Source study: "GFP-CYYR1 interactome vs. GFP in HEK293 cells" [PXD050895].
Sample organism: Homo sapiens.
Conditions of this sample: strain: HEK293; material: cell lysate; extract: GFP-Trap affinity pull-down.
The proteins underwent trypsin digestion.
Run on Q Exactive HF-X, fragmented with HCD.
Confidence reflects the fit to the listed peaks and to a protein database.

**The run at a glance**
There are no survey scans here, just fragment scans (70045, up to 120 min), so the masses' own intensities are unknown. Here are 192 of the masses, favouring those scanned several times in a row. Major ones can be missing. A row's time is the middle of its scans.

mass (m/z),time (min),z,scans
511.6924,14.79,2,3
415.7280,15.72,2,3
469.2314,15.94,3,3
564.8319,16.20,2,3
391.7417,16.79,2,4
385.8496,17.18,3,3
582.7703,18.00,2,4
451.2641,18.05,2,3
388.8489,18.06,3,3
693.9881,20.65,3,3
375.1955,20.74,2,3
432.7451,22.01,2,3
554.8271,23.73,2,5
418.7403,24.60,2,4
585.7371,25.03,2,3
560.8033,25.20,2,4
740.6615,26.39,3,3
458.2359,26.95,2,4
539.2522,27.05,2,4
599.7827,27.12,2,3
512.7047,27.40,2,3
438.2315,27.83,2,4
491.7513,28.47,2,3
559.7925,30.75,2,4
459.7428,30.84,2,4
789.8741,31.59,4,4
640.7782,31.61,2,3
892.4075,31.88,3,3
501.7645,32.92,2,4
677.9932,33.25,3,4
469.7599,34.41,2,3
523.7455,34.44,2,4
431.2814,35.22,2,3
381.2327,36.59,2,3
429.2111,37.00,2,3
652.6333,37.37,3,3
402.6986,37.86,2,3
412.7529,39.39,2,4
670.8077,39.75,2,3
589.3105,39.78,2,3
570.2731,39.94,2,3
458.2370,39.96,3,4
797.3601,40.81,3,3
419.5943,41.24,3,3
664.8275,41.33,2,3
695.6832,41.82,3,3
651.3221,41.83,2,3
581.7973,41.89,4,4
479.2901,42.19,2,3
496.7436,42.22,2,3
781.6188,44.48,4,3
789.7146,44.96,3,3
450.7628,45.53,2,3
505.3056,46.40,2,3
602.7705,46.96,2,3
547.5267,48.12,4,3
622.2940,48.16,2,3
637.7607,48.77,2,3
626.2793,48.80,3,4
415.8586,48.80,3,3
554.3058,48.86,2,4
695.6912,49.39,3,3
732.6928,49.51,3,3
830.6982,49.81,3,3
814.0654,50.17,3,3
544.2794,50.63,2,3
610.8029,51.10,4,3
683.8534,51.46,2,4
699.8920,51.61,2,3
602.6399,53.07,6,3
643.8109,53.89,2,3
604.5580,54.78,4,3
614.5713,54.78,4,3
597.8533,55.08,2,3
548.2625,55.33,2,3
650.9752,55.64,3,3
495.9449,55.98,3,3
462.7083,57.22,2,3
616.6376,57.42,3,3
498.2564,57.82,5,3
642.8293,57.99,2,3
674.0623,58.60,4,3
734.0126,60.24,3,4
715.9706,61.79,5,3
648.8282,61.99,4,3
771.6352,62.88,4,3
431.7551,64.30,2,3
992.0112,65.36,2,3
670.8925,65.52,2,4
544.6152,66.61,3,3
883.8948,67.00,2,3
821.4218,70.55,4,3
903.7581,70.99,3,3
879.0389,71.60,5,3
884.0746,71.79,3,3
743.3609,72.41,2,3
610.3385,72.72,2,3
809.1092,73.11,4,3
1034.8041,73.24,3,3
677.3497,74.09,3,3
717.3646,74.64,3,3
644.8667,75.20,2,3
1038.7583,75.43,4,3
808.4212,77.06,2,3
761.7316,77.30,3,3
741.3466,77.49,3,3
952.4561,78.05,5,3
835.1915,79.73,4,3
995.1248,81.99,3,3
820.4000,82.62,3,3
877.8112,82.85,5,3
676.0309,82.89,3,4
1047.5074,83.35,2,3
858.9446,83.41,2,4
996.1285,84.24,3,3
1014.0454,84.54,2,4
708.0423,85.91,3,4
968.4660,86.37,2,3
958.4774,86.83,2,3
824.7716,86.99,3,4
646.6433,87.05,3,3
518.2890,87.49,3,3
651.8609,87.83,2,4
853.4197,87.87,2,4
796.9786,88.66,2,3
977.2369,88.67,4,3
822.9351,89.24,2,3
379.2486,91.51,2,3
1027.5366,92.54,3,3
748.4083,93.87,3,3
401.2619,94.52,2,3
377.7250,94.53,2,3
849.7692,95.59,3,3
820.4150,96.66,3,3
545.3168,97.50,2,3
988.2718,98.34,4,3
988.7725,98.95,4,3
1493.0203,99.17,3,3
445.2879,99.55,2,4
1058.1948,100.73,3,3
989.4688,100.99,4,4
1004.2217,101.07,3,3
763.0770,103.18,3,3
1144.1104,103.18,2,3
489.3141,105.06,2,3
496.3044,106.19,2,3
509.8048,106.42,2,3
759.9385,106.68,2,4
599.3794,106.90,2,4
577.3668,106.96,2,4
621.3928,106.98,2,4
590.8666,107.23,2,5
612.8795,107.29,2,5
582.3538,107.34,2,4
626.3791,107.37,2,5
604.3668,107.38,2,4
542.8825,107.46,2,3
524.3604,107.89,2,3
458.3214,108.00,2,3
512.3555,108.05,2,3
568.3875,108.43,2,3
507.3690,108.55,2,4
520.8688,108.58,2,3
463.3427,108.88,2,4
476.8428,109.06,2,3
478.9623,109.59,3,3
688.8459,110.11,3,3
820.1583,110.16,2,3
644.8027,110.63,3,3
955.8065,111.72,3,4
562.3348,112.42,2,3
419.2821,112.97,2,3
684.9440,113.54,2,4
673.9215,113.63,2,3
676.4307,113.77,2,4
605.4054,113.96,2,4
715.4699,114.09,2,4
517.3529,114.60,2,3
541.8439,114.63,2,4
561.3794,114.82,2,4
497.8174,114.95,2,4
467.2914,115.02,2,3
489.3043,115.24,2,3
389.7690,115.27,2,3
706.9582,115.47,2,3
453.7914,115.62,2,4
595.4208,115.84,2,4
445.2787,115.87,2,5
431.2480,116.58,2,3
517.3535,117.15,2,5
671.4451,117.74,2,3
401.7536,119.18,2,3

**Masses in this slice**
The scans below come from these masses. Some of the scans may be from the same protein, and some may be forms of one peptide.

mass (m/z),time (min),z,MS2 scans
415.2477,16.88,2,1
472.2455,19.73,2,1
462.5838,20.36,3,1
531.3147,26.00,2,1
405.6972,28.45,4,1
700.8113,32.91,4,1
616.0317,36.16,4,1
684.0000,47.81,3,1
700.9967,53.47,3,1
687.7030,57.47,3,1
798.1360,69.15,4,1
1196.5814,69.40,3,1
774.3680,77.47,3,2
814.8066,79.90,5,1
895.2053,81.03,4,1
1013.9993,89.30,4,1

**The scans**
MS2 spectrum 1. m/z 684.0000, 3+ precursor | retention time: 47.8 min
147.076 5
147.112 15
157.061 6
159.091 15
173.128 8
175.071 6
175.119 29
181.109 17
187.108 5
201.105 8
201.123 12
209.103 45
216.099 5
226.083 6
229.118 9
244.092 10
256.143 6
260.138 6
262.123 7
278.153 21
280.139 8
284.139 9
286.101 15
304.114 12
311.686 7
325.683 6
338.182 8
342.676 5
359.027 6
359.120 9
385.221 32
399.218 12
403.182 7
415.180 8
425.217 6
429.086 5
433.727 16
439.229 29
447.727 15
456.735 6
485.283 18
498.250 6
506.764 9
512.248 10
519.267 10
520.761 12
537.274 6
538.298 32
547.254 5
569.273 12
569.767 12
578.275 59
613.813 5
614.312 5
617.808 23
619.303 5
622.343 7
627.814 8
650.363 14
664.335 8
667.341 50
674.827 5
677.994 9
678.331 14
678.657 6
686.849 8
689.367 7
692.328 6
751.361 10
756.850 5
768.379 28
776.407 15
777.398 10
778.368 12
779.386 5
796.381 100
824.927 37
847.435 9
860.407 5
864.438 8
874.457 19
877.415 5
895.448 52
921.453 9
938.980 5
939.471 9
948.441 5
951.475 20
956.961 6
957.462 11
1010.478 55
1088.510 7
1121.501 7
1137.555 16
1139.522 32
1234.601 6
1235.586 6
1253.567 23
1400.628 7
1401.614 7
Assigned peaks: 175.119 y1 | 338.182 y2 | 439.229 y3 | 538.298 y4 | 667.341 y5 | 796.381 y6 | 895.448 y7 | 1010.478 y8 | 1139.522 y9 | 1253.567 y10 | 1400.628 y11 | 921.453 y15^2+ | 956.961 y16^2+ | 209.103 b2 | 280.139 b3 | 537.274 b5 | 650.363 b6 | 325.683 b6^2+ | 399.218 b7^2+ | 520.761 b9^2+ | 578.275 b10^2+ | 627.814 b11^2+ | 692.328 b12^2+ | 756.850 b13^2+ | 778.368 y6-H2O | 1121.501 y9-H2O | 877.415 y14-NH3^2+ | 519.267 b5-H2O | 260.138 b5-H2O^2+ | 447.727 b8-NH3^2+ | 512.248 b9-NH3^2+ | 569.273 b10-H2O^2+ | 569.767 b10-NH3^2+ | 619.303 b11-NH3^2+ | 181.109 a2 | 677.994 prec-H2O^3+ | 678.331 prec-NH3^3+ | 173.128 int(VT-CO) | 201.123 int(VT) | 216.099 int(NE-CO) | 226.083 int(NE-H2O) | 229.118 int(VE) | 244.092 int(NE) | 359.120 int(NED) | 957.462 y16^2+ M+1
Peptide candidates:
1. HAAKELFNEDVEEVTYR 99%
Protein: Nuclear prelamin A recognition factor (NARF, Q9UHQ1)
Likely interfering peptide: MPWSITEKDMK (2+), giving 147.112 y1 | 278.153 y2 | 415.180 b3 | 751.361 y6 | 951.475 y8 | 1088.510 b9 | 1137.555 y9

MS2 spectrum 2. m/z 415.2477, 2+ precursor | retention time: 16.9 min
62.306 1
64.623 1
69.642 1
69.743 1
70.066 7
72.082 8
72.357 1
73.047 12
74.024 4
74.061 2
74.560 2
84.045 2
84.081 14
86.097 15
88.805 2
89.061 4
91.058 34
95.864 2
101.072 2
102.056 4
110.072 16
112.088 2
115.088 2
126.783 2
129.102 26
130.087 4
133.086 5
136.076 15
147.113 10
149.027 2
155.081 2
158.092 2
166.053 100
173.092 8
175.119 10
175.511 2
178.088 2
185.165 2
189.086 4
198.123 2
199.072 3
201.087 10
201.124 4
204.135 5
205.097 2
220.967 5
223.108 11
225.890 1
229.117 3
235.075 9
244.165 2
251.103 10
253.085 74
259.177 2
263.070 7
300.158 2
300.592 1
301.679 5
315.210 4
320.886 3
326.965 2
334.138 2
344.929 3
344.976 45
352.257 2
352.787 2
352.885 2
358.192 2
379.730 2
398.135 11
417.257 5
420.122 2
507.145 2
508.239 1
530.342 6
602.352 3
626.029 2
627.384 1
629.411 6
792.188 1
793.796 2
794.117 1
Assigned peaks: 175.119 y1 | 417.257 y3 | 530.342 y4 | 629.411 y5 | 315.210 y5^2+ | 379.730 y6^2+ | 201.087 b2 | 300.158 b3 | 158.092 y1-NH3 | 173.092 a2 | 72.082 imm V | 84.045 imm E-H2O | 84.081 imm K-NH3 | 86.097 imm L/I | 102.056 imm E | 112.088 imm R-NH3
Peptide candidates:
1. AEVIKNR 90%
Protein: Ubiquitin carboxyl-terminal hydrolase 19 (USP19, O94966) (or a close relative)

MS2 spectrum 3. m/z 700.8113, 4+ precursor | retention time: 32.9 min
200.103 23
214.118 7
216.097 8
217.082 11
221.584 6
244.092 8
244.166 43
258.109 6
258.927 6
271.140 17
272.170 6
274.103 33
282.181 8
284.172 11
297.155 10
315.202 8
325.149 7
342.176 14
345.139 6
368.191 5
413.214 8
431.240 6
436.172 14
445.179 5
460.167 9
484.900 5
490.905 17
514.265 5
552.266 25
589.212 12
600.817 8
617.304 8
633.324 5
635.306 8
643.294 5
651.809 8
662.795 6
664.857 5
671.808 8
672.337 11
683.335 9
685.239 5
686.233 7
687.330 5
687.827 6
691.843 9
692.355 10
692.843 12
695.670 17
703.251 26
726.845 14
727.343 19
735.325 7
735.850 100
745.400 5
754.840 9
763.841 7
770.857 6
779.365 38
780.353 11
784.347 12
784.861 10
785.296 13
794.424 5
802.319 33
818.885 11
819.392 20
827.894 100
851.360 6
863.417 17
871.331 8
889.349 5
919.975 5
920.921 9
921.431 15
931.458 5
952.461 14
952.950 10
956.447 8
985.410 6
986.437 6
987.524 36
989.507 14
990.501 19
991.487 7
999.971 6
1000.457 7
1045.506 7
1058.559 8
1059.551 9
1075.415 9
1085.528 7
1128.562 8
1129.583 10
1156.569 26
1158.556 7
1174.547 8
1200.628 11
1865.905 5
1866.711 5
Assigned peaks: 284.172 y2 | 431.240 y3 | 617.304 y5 | 745.400 y6 | 931.458 y8 | 1045.506 y9 | 1174.547 y10 | 651.809 y11^2+ | 687.330 y12^2+ | 735.850 y13^2+ | 490.905 y13^3+ | 779.365 y14^2+ | 827.894 y15^2+ | 552.266 y15^3+ | 863.417 y16^2+ | 920.921 y17^2+ | 956.447 y18^2+ | 999.971 y19^2+ | 217.082 b2 | 460.167 b4 | 589.212 b5 | 703.251 b6 | 802.319 b7 | 889.349 b8 | 1075.415 b10 | 643.294 y11-NH3^2+ | 726.845 y13-H2O^2+ | 727.343 y13-NH3^2+ | 770.857 y14-NH3^2+ | 818.885 y15-H2O^2+ | 819.392 y15-NH3^2+ | 685.239 b6-H2O | 686.233 b6-NH3 | 785.296 b7-NH3 | 871.331 b8-H2O | 200.103 int(AQ) | 214.118 int(NV) | 216.097 int(DQ-CO) | 244.092 int(DQ) | 258.109 int(QE) | 274.103 int(SAD) | 297.155 int(PAQ) | 345.139 int(SADA) | 687.827 y12^2+ M+1
Peptide candidates:
1. TDDQENVSADAPSPAQENGEKGEFHK 99%
Protein: Nuclear prelamin A recognition factor (NARF, Q9UHQ1)

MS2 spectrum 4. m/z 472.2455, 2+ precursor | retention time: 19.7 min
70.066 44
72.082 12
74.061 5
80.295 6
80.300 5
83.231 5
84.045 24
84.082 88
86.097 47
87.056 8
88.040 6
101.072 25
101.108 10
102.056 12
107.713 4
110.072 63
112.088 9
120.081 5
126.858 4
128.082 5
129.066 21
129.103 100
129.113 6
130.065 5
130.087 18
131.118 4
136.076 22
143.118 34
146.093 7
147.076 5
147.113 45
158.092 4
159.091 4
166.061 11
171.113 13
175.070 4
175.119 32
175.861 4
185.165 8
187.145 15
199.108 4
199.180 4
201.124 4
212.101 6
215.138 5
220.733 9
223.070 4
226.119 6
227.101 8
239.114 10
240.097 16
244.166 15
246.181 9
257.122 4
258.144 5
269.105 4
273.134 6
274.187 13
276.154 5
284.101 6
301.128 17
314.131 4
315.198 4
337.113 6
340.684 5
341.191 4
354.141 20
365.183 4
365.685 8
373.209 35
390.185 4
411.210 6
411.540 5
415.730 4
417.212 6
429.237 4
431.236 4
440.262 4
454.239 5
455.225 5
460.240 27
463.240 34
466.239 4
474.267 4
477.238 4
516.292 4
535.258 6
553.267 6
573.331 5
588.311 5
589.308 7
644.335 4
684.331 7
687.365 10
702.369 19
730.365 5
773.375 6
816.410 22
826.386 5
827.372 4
Assigned peaks: 147.113 y1 | 276.154 y2 | 373.209 y3 | 460.240 y4 | 573.331 y5 | 687.365 y6 | 257.122 b2 | 129.103 y1-H2O | 130.087 y1-NH3 | 258.144 y2-H2O | 239.114 b2-H2O | 240.097 b2-NH3 | 354.141 b3-NH3 | 466.239 b4-H2O | 553.267 b5-H2O | 101.072 a1 | 463.240 prec-H2O^2+ | 70.066 imm P | 84.045 imm E-H2O | 84.082 imm K-NH3 | 86.097 imm L/I | 87.056 imm N | 101.108 imm K | 102.056 imm E
Peptide candidates:
1. QQNLSPEK 99%
Protein: Nuclear prelamin A recognition factor (NARF, Q9UHQ1)

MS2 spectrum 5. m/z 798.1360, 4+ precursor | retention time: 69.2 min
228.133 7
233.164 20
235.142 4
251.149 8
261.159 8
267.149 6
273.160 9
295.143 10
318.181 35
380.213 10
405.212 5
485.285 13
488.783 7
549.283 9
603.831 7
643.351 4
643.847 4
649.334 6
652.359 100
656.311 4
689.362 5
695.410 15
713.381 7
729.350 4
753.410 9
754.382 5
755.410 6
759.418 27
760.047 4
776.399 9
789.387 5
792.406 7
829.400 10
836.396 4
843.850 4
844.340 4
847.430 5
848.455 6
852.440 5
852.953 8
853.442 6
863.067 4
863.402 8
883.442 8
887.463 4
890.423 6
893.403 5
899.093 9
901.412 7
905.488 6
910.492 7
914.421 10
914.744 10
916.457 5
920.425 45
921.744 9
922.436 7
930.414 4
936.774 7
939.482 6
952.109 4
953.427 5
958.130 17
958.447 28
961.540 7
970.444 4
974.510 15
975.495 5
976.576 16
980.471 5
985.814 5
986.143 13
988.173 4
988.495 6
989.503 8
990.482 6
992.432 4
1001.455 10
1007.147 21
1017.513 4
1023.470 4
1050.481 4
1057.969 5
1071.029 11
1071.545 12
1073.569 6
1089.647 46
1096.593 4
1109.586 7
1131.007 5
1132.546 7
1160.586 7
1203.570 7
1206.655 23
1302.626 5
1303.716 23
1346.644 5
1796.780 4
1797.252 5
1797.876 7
Assigned peaks: 549.283 y4 | 759.418 y6 | 380.213 y6^2+ | 887.463 y7 | 974.510 y8 | 649.334 y11^2+ | 829.400 y15^2+ | 922.436 y16^2+ | 863.067 y22^3+ | 901.412 y23^3+ | 920.425 y24^3+ | 958.130 y25^3+ | 1007.147 y26^3+ | 318.181 b3 | 1073.569 b9 | 1346.644 b12 | 485.285 y4-CH4SO | 1050.481 b19-NH3^2+ | 863.402 y22^3+ M+1
Peptide candidates:
1. GIFLGDQWRDSAWGTSDHSVSQPIM[+15.9949]VQR 90%
Protein: Pumilio homolog 1 (PUM1, Q14671)

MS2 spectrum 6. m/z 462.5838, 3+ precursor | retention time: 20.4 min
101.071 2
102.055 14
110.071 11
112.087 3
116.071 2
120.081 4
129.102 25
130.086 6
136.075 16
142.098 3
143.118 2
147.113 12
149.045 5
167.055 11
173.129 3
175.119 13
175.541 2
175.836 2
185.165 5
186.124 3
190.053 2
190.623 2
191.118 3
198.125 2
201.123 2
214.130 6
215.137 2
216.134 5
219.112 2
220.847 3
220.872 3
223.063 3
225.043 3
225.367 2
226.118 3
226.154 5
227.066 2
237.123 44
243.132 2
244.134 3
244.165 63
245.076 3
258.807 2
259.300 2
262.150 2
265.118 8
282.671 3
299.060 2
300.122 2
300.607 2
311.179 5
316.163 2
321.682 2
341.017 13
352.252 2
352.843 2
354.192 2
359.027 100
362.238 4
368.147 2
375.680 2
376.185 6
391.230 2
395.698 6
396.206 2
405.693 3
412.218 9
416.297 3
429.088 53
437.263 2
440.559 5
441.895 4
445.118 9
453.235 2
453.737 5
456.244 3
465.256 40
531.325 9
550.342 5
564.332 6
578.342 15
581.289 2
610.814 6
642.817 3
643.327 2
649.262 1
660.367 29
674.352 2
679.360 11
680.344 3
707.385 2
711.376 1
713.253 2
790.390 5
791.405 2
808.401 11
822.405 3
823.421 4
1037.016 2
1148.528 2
Assigned peaks: 147.113 y1 | 362.238 y3 | 564.332 y5 | 282.671 y5^2+ | 679.360 y6 | 808.401 y7 | 214.130 b2 | 311.179 b3 | 465.256 b5 | 578.342 b6 | 707.385 b7 | 354.192 b7^2+ | 822.405 b8 | 129.102 y1-H2O | 130.086 y1-NH3 | 790.390 y7-H2O | 395.698 y7-H2O^2+ | 453.235 b9-H2O^2+ | 437.263 a5 | 550.342 a6 | 102.055 imm E | 112.087 imm R-NH3
Peptide candidates:
1. RGPPGLEDTTSKK 99%
Protein: Ubiquitin carboxyl-terminal hydrolase 19 (USP19, O94966)

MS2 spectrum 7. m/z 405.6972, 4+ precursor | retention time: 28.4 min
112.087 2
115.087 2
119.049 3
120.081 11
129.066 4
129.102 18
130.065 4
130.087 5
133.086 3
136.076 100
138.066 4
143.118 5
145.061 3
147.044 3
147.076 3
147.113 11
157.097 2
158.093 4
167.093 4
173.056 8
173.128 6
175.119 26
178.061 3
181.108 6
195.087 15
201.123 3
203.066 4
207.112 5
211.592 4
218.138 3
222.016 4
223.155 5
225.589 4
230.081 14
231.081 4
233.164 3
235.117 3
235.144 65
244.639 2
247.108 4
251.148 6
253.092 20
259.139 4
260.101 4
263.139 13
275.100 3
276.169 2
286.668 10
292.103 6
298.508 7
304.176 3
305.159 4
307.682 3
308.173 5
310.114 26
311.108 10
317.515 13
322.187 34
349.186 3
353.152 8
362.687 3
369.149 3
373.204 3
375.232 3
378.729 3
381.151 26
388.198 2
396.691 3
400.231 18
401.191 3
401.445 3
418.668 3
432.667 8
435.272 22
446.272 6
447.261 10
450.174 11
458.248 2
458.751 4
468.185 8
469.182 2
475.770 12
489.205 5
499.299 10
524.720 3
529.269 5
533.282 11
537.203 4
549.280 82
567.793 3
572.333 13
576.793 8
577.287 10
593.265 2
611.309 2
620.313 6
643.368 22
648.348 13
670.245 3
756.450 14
Assigned peaks: 175.119 y1 | 322.187 y2 | 435.272 y3 | 218.138 y3^2+ | 572.333 y4 | 286.668 y4^2+ | 643.368 y5 | 756.450 y6 | 378.729 y6^2+ | 447.261 y7^2+ | 298.508 y7^3+ | 475.770 y8^2+ | 317.515 y8^3+ | 533.282 y9^2+ | 576.793 y10^2+ | 620.313 y11^2+ | 253.092 b2 | 310.114 b3 | 381.151 b4 | 468.185 b5 | 670.245 b7 | 432.667 b9^2+ | 489.205 b10^2+ | 524.720 b11^2+ | 158.093 y1-NH3 | 304.176 y2-H2O | 305.159 y2-NH3 | 567.793 y10-H2O^2+ | 611.309 y11-H2O^2+ | 292.103 b3-H2O | 450.174 b5-H2O | 225.589 b5-H2O^2+ | 537.203 b6-H2O | 401.191 prec-H2O^4+ | 401.445 prec-NH3^4+ | 308.173 int(GHL) | 112.087 imm R-NH3 | 120.081 imm F
Peptide candidates:
1. HDGASSDGHLAHIFR 99%
Protein: Nuclear prelamin A recognition factor (NARF, Q9UHQ1)

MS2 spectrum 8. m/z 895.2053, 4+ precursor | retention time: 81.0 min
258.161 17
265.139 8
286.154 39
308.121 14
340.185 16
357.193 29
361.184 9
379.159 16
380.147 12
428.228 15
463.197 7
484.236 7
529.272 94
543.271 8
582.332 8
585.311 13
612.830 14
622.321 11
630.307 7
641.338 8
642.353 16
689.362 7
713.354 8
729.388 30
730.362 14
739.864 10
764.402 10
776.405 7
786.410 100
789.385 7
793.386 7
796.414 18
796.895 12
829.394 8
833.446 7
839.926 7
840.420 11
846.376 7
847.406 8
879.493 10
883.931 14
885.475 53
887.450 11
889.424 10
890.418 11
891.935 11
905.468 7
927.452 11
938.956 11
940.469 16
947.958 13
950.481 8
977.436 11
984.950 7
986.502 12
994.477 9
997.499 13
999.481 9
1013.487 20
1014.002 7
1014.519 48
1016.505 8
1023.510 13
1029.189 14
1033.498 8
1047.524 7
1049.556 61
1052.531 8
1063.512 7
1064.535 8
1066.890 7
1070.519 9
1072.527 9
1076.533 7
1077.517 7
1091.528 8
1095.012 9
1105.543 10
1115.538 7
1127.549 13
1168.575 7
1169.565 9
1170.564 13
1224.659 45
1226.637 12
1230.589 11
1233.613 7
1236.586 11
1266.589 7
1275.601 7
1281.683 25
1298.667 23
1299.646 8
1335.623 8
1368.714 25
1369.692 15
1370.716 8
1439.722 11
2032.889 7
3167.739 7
Assigned peaks: 361.184 y3 | 529.272 y5 | 265.139 y5^2+ | 642.353 y6 | 729.388 y7 | 786.410 y8 | 885.475 y9 | 1014.519 y10 | 1224.659 y12 | 612.830 y12^2+ | 1281.683 y13 | 641.338 y13^2+ | 1368.714 y14 | 1439.722 y15 | 286.154 b2 | 357.193 b3 | 428.228 b4 | 796.414 b7 | 950.481 b9 | 1049.556 b10 | 1233.613 b12 | 739.864 b15^2+ | 839.926 b17^2+ | 947.958 b19^2+ | 1013.487 b20^2+ | 1105.543 b22^2+ | 997.499 y10-NH3 | 833.446 y17-H2O^2+ | 1070.519 y22-NH3^2+ | 938.956 b19-H2O^2+ | 1168.575 b24-H2O^2+ | 258.161 a2 | 340.185 int(PIE) | 840.420 b17^2+ M+1
Peptide candidates:
1. VWAAPDRGPVPSTSGISSEMLASGPIEVGSLPAGER 99%
Protein: Ubiquitin carboxyl-terminal hydrolase 19 (USP19, O94966)

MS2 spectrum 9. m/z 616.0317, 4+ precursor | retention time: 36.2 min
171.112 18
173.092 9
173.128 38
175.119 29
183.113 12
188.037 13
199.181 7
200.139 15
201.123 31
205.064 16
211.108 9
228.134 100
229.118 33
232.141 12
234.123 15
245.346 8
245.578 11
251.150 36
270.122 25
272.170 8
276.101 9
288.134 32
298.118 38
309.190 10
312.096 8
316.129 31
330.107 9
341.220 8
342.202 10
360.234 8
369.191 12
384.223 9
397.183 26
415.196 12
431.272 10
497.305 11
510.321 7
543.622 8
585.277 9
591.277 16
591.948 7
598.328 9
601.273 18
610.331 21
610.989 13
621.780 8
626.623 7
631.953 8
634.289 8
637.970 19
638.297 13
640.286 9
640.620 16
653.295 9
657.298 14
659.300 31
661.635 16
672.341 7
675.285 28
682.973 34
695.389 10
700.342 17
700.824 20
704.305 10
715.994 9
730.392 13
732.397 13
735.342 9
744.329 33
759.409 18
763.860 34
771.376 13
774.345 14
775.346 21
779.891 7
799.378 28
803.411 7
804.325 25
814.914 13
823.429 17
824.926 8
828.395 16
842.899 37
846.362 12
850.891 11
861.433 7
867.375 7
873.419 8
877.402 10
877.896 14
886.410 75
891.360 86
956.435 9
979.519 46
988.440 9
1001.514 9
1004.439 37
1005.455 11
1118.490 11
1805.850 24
Assigned peaks: no ion series assigned
Peptide candidates: no reliable match

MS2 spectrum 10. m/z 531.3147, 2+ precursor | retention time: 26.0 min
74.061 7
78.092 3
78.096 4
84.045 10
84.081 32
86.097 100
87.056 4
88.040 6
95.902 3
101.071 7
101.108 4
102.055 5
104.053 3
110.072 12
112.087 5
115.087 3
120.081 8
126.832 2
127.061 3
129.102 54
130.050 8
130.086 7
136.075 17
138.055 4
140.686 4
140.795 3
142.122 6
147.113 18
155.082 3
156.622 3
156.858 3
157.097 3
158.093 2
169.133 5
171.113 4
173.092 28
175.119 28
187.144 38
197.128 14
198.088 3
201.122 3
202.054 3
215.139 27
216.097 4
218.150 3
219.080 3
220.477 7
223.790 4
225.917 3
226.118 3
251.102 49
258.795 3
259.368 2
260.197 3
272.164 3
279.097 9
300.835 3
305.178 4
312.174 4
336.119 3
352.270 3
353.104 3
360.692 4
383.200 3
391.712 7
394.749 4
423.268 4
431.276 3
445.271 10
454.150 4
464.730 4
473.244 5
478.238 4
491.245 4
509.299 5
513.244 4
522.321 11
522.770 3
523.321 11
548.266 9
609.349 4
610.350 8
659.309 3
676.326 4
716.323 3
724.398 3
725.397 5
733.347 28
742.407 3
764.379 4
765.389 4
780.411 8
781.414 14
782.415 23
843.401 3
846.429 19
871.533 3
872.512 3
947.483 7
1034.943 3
Assigned peaks: no ion series assigned
Peptide candidates: unidentified

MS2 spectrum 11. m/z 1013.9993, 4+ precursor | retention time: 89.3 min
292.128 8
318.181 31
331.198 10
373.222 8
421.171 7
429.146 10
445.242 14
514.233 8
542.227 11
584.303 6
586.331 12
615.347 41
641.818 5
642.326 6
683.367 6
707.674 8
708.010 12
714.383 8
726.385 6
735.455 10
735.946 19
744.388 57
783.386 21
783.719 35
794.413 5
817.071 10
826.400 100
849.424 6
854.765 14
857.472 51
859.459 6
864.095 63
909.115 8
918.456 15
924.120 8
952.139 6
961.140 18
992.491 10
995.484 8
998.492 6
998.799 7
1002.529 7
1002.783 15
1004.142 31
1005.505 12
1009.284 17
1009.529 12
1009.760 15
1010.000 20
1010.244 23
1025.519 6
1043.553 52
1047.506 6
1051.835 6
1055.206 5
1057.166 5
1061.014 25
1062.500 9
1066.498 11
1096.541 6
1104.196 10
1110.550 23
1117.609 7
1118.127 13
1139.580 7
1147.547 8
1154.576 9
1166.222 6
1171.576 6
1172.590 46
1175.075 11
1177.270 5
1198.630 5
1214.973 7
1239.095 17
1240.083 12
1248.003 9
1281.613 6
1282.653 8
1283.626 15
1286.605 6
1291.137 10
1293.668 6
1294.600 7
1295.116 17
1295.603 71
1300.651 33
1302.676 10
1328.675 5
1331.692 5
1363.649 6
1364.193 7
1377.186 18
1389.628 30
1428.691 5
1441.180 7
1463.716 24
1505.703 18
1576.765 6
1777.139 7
Assigned peaks: 331.198 y3 | 445.242 y4 | 615.347 y6 | 744.388 y7 | 857.472 y8 | 1043.553 y9 | 1172.590 y10 | 1300.651 y11 | 1463.716 y12 | 429.146 b4 | 542.227 b5 | 992.491 b18^2+ | 1061.014 b19^2+ | 707.674 b19^3+ | 1110.550 b20^2+ | 783.386 b21^3+ | 1239.095 b22^2+ | 826.400 b22^3+ | 864.095 b23^3+ | 918.456 b24^3+ | 961.140 b25^3+ | 1004.142 b26^3+ | 726.385 y7-H2O | 1154.576 y10-H2O | 1282.653 y11-H2O | 1283.626 y11-NH3 | 641.818 y11-H2O^2+ | 514.233 a5 | 292.128 int(YQ) | 421.171 int(YQE) | 708.010 b19^3+ M+1 | 783.719 b21^3+ M+1
Peptide candidates:
1. [-17.0265]-QMEGIYADIPVRRPESSAHVQELYQEWLEGINSPK 90%
Protein: Nuclear prelamin A recognition factor (NARF, Q9UHQ1)

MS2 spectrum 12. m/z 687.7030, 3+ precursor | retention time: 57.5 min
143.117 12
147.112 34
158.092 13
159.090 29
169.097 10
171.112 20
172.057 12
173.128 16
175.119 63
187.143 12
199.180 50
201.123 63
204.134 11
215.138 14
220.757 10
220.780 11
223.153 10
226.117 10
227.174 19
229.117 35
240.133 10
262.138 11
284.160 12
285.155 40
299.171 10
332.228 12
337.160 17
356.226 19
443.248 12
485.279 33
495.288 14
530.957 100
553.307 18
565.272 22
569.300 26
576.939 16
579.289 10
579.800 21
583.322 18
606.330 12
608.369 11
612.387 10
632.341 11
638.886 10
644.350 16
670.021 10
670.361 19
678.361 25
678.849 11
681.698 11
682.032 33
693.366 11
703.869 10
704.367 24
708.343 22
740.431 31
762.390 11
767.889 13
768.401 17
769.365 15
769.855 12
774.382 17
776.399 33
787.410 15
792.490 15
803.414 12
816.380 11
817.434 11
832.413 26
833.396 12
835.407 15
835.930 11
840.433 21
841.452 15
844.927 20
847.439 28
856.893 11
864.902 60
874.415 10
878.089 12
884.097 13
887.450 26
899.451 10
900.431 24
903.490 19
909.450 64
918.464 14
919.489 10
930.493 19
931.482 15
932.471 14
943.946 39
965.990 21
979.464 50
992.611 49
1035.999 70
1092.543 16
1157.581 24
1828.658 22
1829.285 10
Assigned peaks: 175.119 y1 | 740.431 y6 | 903.490 y7 | 644.350 y10^2+ | 569.300 y13^3+ | 227.174 b2 | 579.800 b9^2+ | 887.450 b14^2+ | 158.092 y1-NH3 | 787.410 y12-NH3^2+ | 844.927 y13-NH3^2+ | 909.450 y14-NH3^2+ | 965.990 y15-NH3^2+ | 199.180 a2 | 681.698 prec-H2O^3+ | 682.032 prec-NH3^3+
Peptide candidates:
1. LLEDFRNNRYPNLQLR 90%
Protein: Pumilio homolog 1 (PUM1, Q14671)

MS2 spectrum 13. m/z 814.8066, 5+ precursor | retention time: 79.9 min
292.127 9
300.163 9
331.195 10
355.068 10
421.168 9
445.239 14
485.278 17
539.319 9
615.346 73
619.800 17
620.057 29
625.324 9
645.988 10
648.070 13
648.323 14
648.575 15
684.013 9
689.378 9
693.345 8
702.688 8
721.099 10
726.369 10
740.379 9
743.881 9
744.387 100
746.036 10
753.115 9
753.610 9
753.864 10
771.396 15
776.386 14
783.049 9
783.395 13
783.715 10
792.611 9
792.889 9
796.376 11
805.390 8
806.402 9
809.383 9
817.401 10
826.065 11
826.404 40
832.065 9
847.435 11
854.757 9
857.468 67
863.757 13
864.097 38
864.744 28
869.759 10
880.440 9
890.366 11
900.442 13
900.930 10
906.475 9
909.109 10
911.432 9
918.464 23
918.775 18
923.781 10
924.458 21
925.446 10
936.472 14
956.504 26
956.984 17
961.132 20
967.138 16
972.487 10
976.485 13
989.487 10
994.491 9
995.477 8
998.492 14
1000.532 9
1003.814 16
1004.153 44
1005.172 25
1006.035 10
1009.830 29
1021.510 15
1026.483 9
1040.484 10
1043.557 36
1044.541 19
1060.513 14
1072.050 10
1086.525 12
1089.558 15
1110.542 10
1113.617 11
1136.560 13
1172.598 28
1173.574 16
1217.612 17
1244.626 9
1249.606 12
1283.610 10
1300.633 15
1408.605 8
Relative to scan 11, the neutral mass is about 17.03 Da heavier. Recurring here: scan 11's y3, y4, y6, y7, y8, y9, y10 and y11. Moved by the same mass, divided by the ion's charge: that scan's b22^3+ to 832.065, b23^3+ to 869.759, b26^3+ to 1009.830.
Assigned peaks: 331.195 y3 | 445.239 y4 | 615.346 y6 | 744.387 y7 | 857.468 y8 | 1043.557 y9 | 1172.598 y10 | 1300.633 y11 | 832.065 b22^3+ | 869.759 b23^3+ | 1009.830 b26^3+ | 726.369 y7-H2O | 1283.610 y11-NH3 | 890.366 b8-H2O | 1060.513 b19-H2O^2+ | 1110.542 b20-NH3^2+ | 421.168 int(YQE)
Peptide candidates:
1. QMEGIYADIPVRRPESSAHVQELYQEWLEGINSPK 90%
Protein: Nuclear prelamin A recognition factor (NARF, Q9UHQ1)

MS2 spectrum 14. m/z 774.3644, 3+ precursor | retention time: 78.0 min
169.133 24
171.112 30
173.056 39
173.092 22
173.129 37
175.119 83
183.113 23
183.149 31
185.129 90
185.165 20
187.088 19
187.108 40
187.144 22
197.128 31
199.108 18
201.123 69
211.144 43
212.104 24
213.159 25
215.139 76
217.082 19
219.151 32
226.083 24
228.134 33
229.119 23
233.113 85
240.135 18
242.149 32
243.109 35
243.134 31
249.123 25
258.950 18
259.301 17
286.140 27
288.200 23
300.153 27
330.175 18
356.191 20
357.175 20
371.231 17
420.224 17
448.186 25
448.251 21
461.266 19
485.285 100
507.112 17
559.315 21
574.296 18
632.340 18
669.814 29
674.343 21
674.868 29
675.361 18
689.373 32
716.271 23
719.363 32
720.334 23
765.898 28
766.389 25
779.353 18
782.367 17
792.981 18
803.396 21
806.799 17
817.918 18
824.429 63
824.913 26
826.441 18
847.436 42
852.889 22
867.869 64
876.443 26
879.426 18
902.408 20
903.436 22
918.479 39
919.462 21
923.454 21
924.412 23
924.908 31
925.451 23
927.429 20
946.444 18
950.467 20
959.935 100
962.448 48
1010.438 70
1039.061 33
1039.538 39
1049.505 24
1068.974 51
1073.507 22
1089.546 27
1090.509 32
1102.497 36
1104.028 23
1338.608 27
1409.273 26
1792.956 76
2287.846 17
Assigned peaks: 233.113 y2 | 803.396 y14^2+ | 1068.974 y19^2+ | 185.129 b2 | 242.149 b3 | 357.175 b4 | 716.271 b7 | 779.353 b14^2+ | 852.889 b15^2+ | 902.408 b16^2+ | 959.935 b17^2+ | 1102.497 b20^2+
Peptide candidates:
1. ALGDEDDLAKREDEFVDLGDV 99%
Protein: Myotubularin-related protein 12 (MTMR12, Q9C0I1)

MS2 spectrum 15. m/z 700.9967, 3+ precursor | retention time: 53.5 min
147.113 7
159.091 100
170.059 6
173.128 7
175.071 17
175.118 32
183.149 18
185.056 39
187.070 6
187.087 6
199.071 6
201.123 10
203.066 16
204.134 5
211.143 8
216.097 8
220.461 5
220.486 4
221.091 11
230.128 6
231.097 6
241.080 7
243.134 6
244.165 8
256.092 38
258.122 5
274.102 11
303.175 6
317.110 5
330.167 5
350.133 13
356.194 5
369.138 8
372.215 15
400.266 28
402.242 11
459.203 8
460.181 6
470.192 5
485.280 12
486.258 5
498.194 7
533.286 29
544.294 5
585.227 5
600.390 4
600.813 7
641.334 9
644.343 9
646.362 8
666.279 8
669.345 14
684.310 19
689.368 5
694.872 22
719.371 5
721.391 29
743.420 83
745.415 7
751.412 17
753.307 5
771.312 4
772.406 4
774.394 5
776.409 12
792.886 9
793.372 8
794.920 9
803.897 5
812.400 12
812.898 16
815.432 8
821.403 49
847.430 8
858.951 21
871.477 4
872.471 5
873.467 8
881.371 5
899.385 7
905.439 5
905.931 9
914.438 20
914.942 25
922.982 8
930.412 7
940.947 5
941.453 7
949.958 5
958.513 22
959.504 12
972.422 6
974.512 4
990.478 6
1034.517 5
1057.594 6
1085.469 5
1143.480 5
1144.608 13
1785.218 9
Assigned peaks: 175.118 y1 | 303.175 y2 | 402.242 y3 | 533.286 y4 | 646.362 y5 | 743.420 y6 | 372.215 y6^2+ | 871.477 y7 | 958.513 y8 | 1057.594 y9 | 1144.608 y10 | 641.334 y11^2+ | 792.886 y14^2+ | 821.403 y15^2+ | 914.438 y16^2+ | 949.958 y17^2+ | 203.066 b2 | 274.102 b3 | 460.181 b4 | 1143.480 b11 | 812.400 y15-H2O^2+ | 812.898 y15-NH3^2+ | 905.439 y16-H2O^2+ | 905.931 y16-NH3^2+ | 940.947 y17-H2O^2+ | 941.453 y17-NH3^2+ | 185.056 b2-H2O | 256.092 b3-H2O | 175.071 a2 | 183.149 int(PI-CO) | 211.143 int(PI) | 216.097 int(SQ) | 230.128 int(AW-CO) | 258.122 int(AW) | 159.091 imm W | 914.942 y16^2+ M+1
Peptide candidates:
1. DSAWGTSDHSVSQPIMVQR 99%
Protein: Pumilio homolog 1 (PUM1, Q14671)

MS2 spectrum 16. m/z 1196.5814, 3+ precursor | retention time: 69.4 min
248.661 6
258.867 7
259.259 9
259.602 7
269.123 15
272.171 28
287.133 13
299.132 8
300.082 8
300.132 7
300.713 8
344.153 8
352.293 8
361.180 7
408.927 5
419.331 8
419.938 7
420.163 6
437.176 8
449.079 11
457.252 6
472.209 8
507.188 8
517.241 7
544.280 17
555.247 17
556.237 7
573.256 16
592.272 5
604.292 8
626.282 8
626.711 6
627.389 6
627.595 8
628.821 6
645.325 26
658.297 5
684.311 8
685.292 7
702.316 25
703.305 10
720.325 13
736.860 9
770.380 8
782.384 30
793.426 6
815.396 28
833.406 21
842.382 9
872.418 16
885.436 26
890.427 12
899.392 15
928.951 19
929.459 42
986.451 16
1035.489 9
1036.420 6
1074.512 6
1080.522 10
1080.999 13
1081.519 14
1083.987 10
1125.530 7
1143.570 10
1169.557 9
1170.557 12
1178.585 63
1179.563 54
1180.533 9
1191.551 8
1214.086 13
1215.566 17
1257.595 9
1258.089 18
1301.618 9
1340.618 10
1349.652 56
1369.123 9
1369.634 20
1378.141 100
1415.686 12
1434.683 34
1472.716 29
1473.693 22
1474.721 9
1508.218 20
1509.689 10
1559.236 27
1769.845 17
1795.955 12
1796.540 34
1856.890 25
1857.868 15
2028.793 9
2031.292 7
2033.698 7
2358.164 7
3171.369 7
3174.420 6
Assigned peaks: 272.171 y2 | 457.252 y4 | 544.280 y5 | 645.325 y6 | 782.384 y7 | 929.459 y8 | 1143.570 y10 | 1415.686 y13 | 1472.716 y14 | 736.860 y14^2+ | 1769.845 y17 | 885.436 y17^2+ | 1856.890 y18 | 928.951 y18^2+ | 986.451 y19^2+ | 1080.522 y21^2+ | 1178.585 y23^2+ | 1214.086 y24^2+ | 1257.595 y25^2+ | 1349.652 y27^2+ | 1378.141 y28^2+ | 1434.683 y29^2+ | 1508.218 y30^2+ | 287.133 b4 | 344.153 b5 | 472.209 b6 | 573.256 b7 | 720.325 b8 | 833.406 b9 | 890.427 b10 | 1074.512 b12 | 1169.557 y23-H2O^2+ | 1340.618 y27-H2O^2+ | 1369.123 y28-H2O^2+ | 1369.634 y28-NH3^2+ | 269.123 b4-H2O | 555.247 b7-H2O | 556.237 b7-NH3 | 702.316 b8-H2O | 703.305 b8-NH3 | 815.396 b9-H2O | 872.418 b10-H2O | 1215.566 b14-NH3 | 1258.089 y25^2+ M+1
Peptide candidates:
1. AGSAGQTFLGPSSAPVSTDSPSLGGSQTLFHTSGQPR 99%
Protein: Mastermind-like protein 1 (MAML1, Q92585)

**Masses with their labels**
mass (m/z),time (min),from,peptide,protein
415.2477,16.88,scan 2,AEVIKNR,USP19 (or a close relative)
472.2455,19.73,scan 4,QQNLSPEK,NARF
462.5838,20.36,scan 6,RGPPGLEDTTSKK,USP19
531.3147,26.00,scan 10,unassigned,-
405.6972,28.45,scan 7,HDGASSDGHLAHIFR,NARF
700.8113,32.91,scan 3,TDDQENVSADAPSPAQENGEKGEFHK,NARF
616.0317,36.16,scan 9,unassigned,-
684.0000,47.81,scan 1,HAAKELFNEDVEEVTYR,NARF
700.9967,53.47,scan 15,DSAWGTSDHSVSQPIMVQR,PUM1
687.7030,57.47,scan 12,LLEDFRNNRYPNLQLR,PUM1
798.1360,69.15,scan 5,GIFLGDQWRDSAWGTSDHSVSQPIM[+15.9949]VQR,PUM1
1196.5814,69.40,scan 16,AGSAGQTFLGPSSAPVSTDSPSLGGSQTLFHTSGQPR,MAML1
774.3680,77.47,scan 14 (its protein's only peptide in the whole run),ALGDEDDLAKREDEFVDLGDV,MTMR12 (rests on one peptide)
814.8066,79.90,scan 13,QMEGIYADIPVRRPESSAHVQELYQEWLEGINSPK,NARF
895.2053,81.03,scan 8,VWAAPDRGPVPSTSGISSEMLASGPIEVGSLPAGER,USP19
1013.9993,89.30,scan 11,[-17.0265]-QMEGIYADIPVRRPESSAHVQELYQEWLEGINSPK,NARF

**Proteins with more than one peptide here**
- Scans 1, 3, 4, 7, 11 and 13: 5 peptides of Nuclear prelamin A recognition factor (NARF, Q9UHQ1). These scans cover residues 17-42, 212-219, 290-321 and 399-433 of its 456 residues.
- Scans 2, 6 and 8: 3 peptides of Ubiquitin carboxyl-terminal hydrolase 19 (USP19, O94966). These scans cover residues 12-24, 731-737 and 929-964 of its 1318 residues. 1 of the peptides could also come from a close relative.
- Scans 5, 12 and 15: 3 peptides of Pumilio homolog 1 (PUM1, Q14671). These scans cover residues 165-192 and 832-847 of its 1186 residues.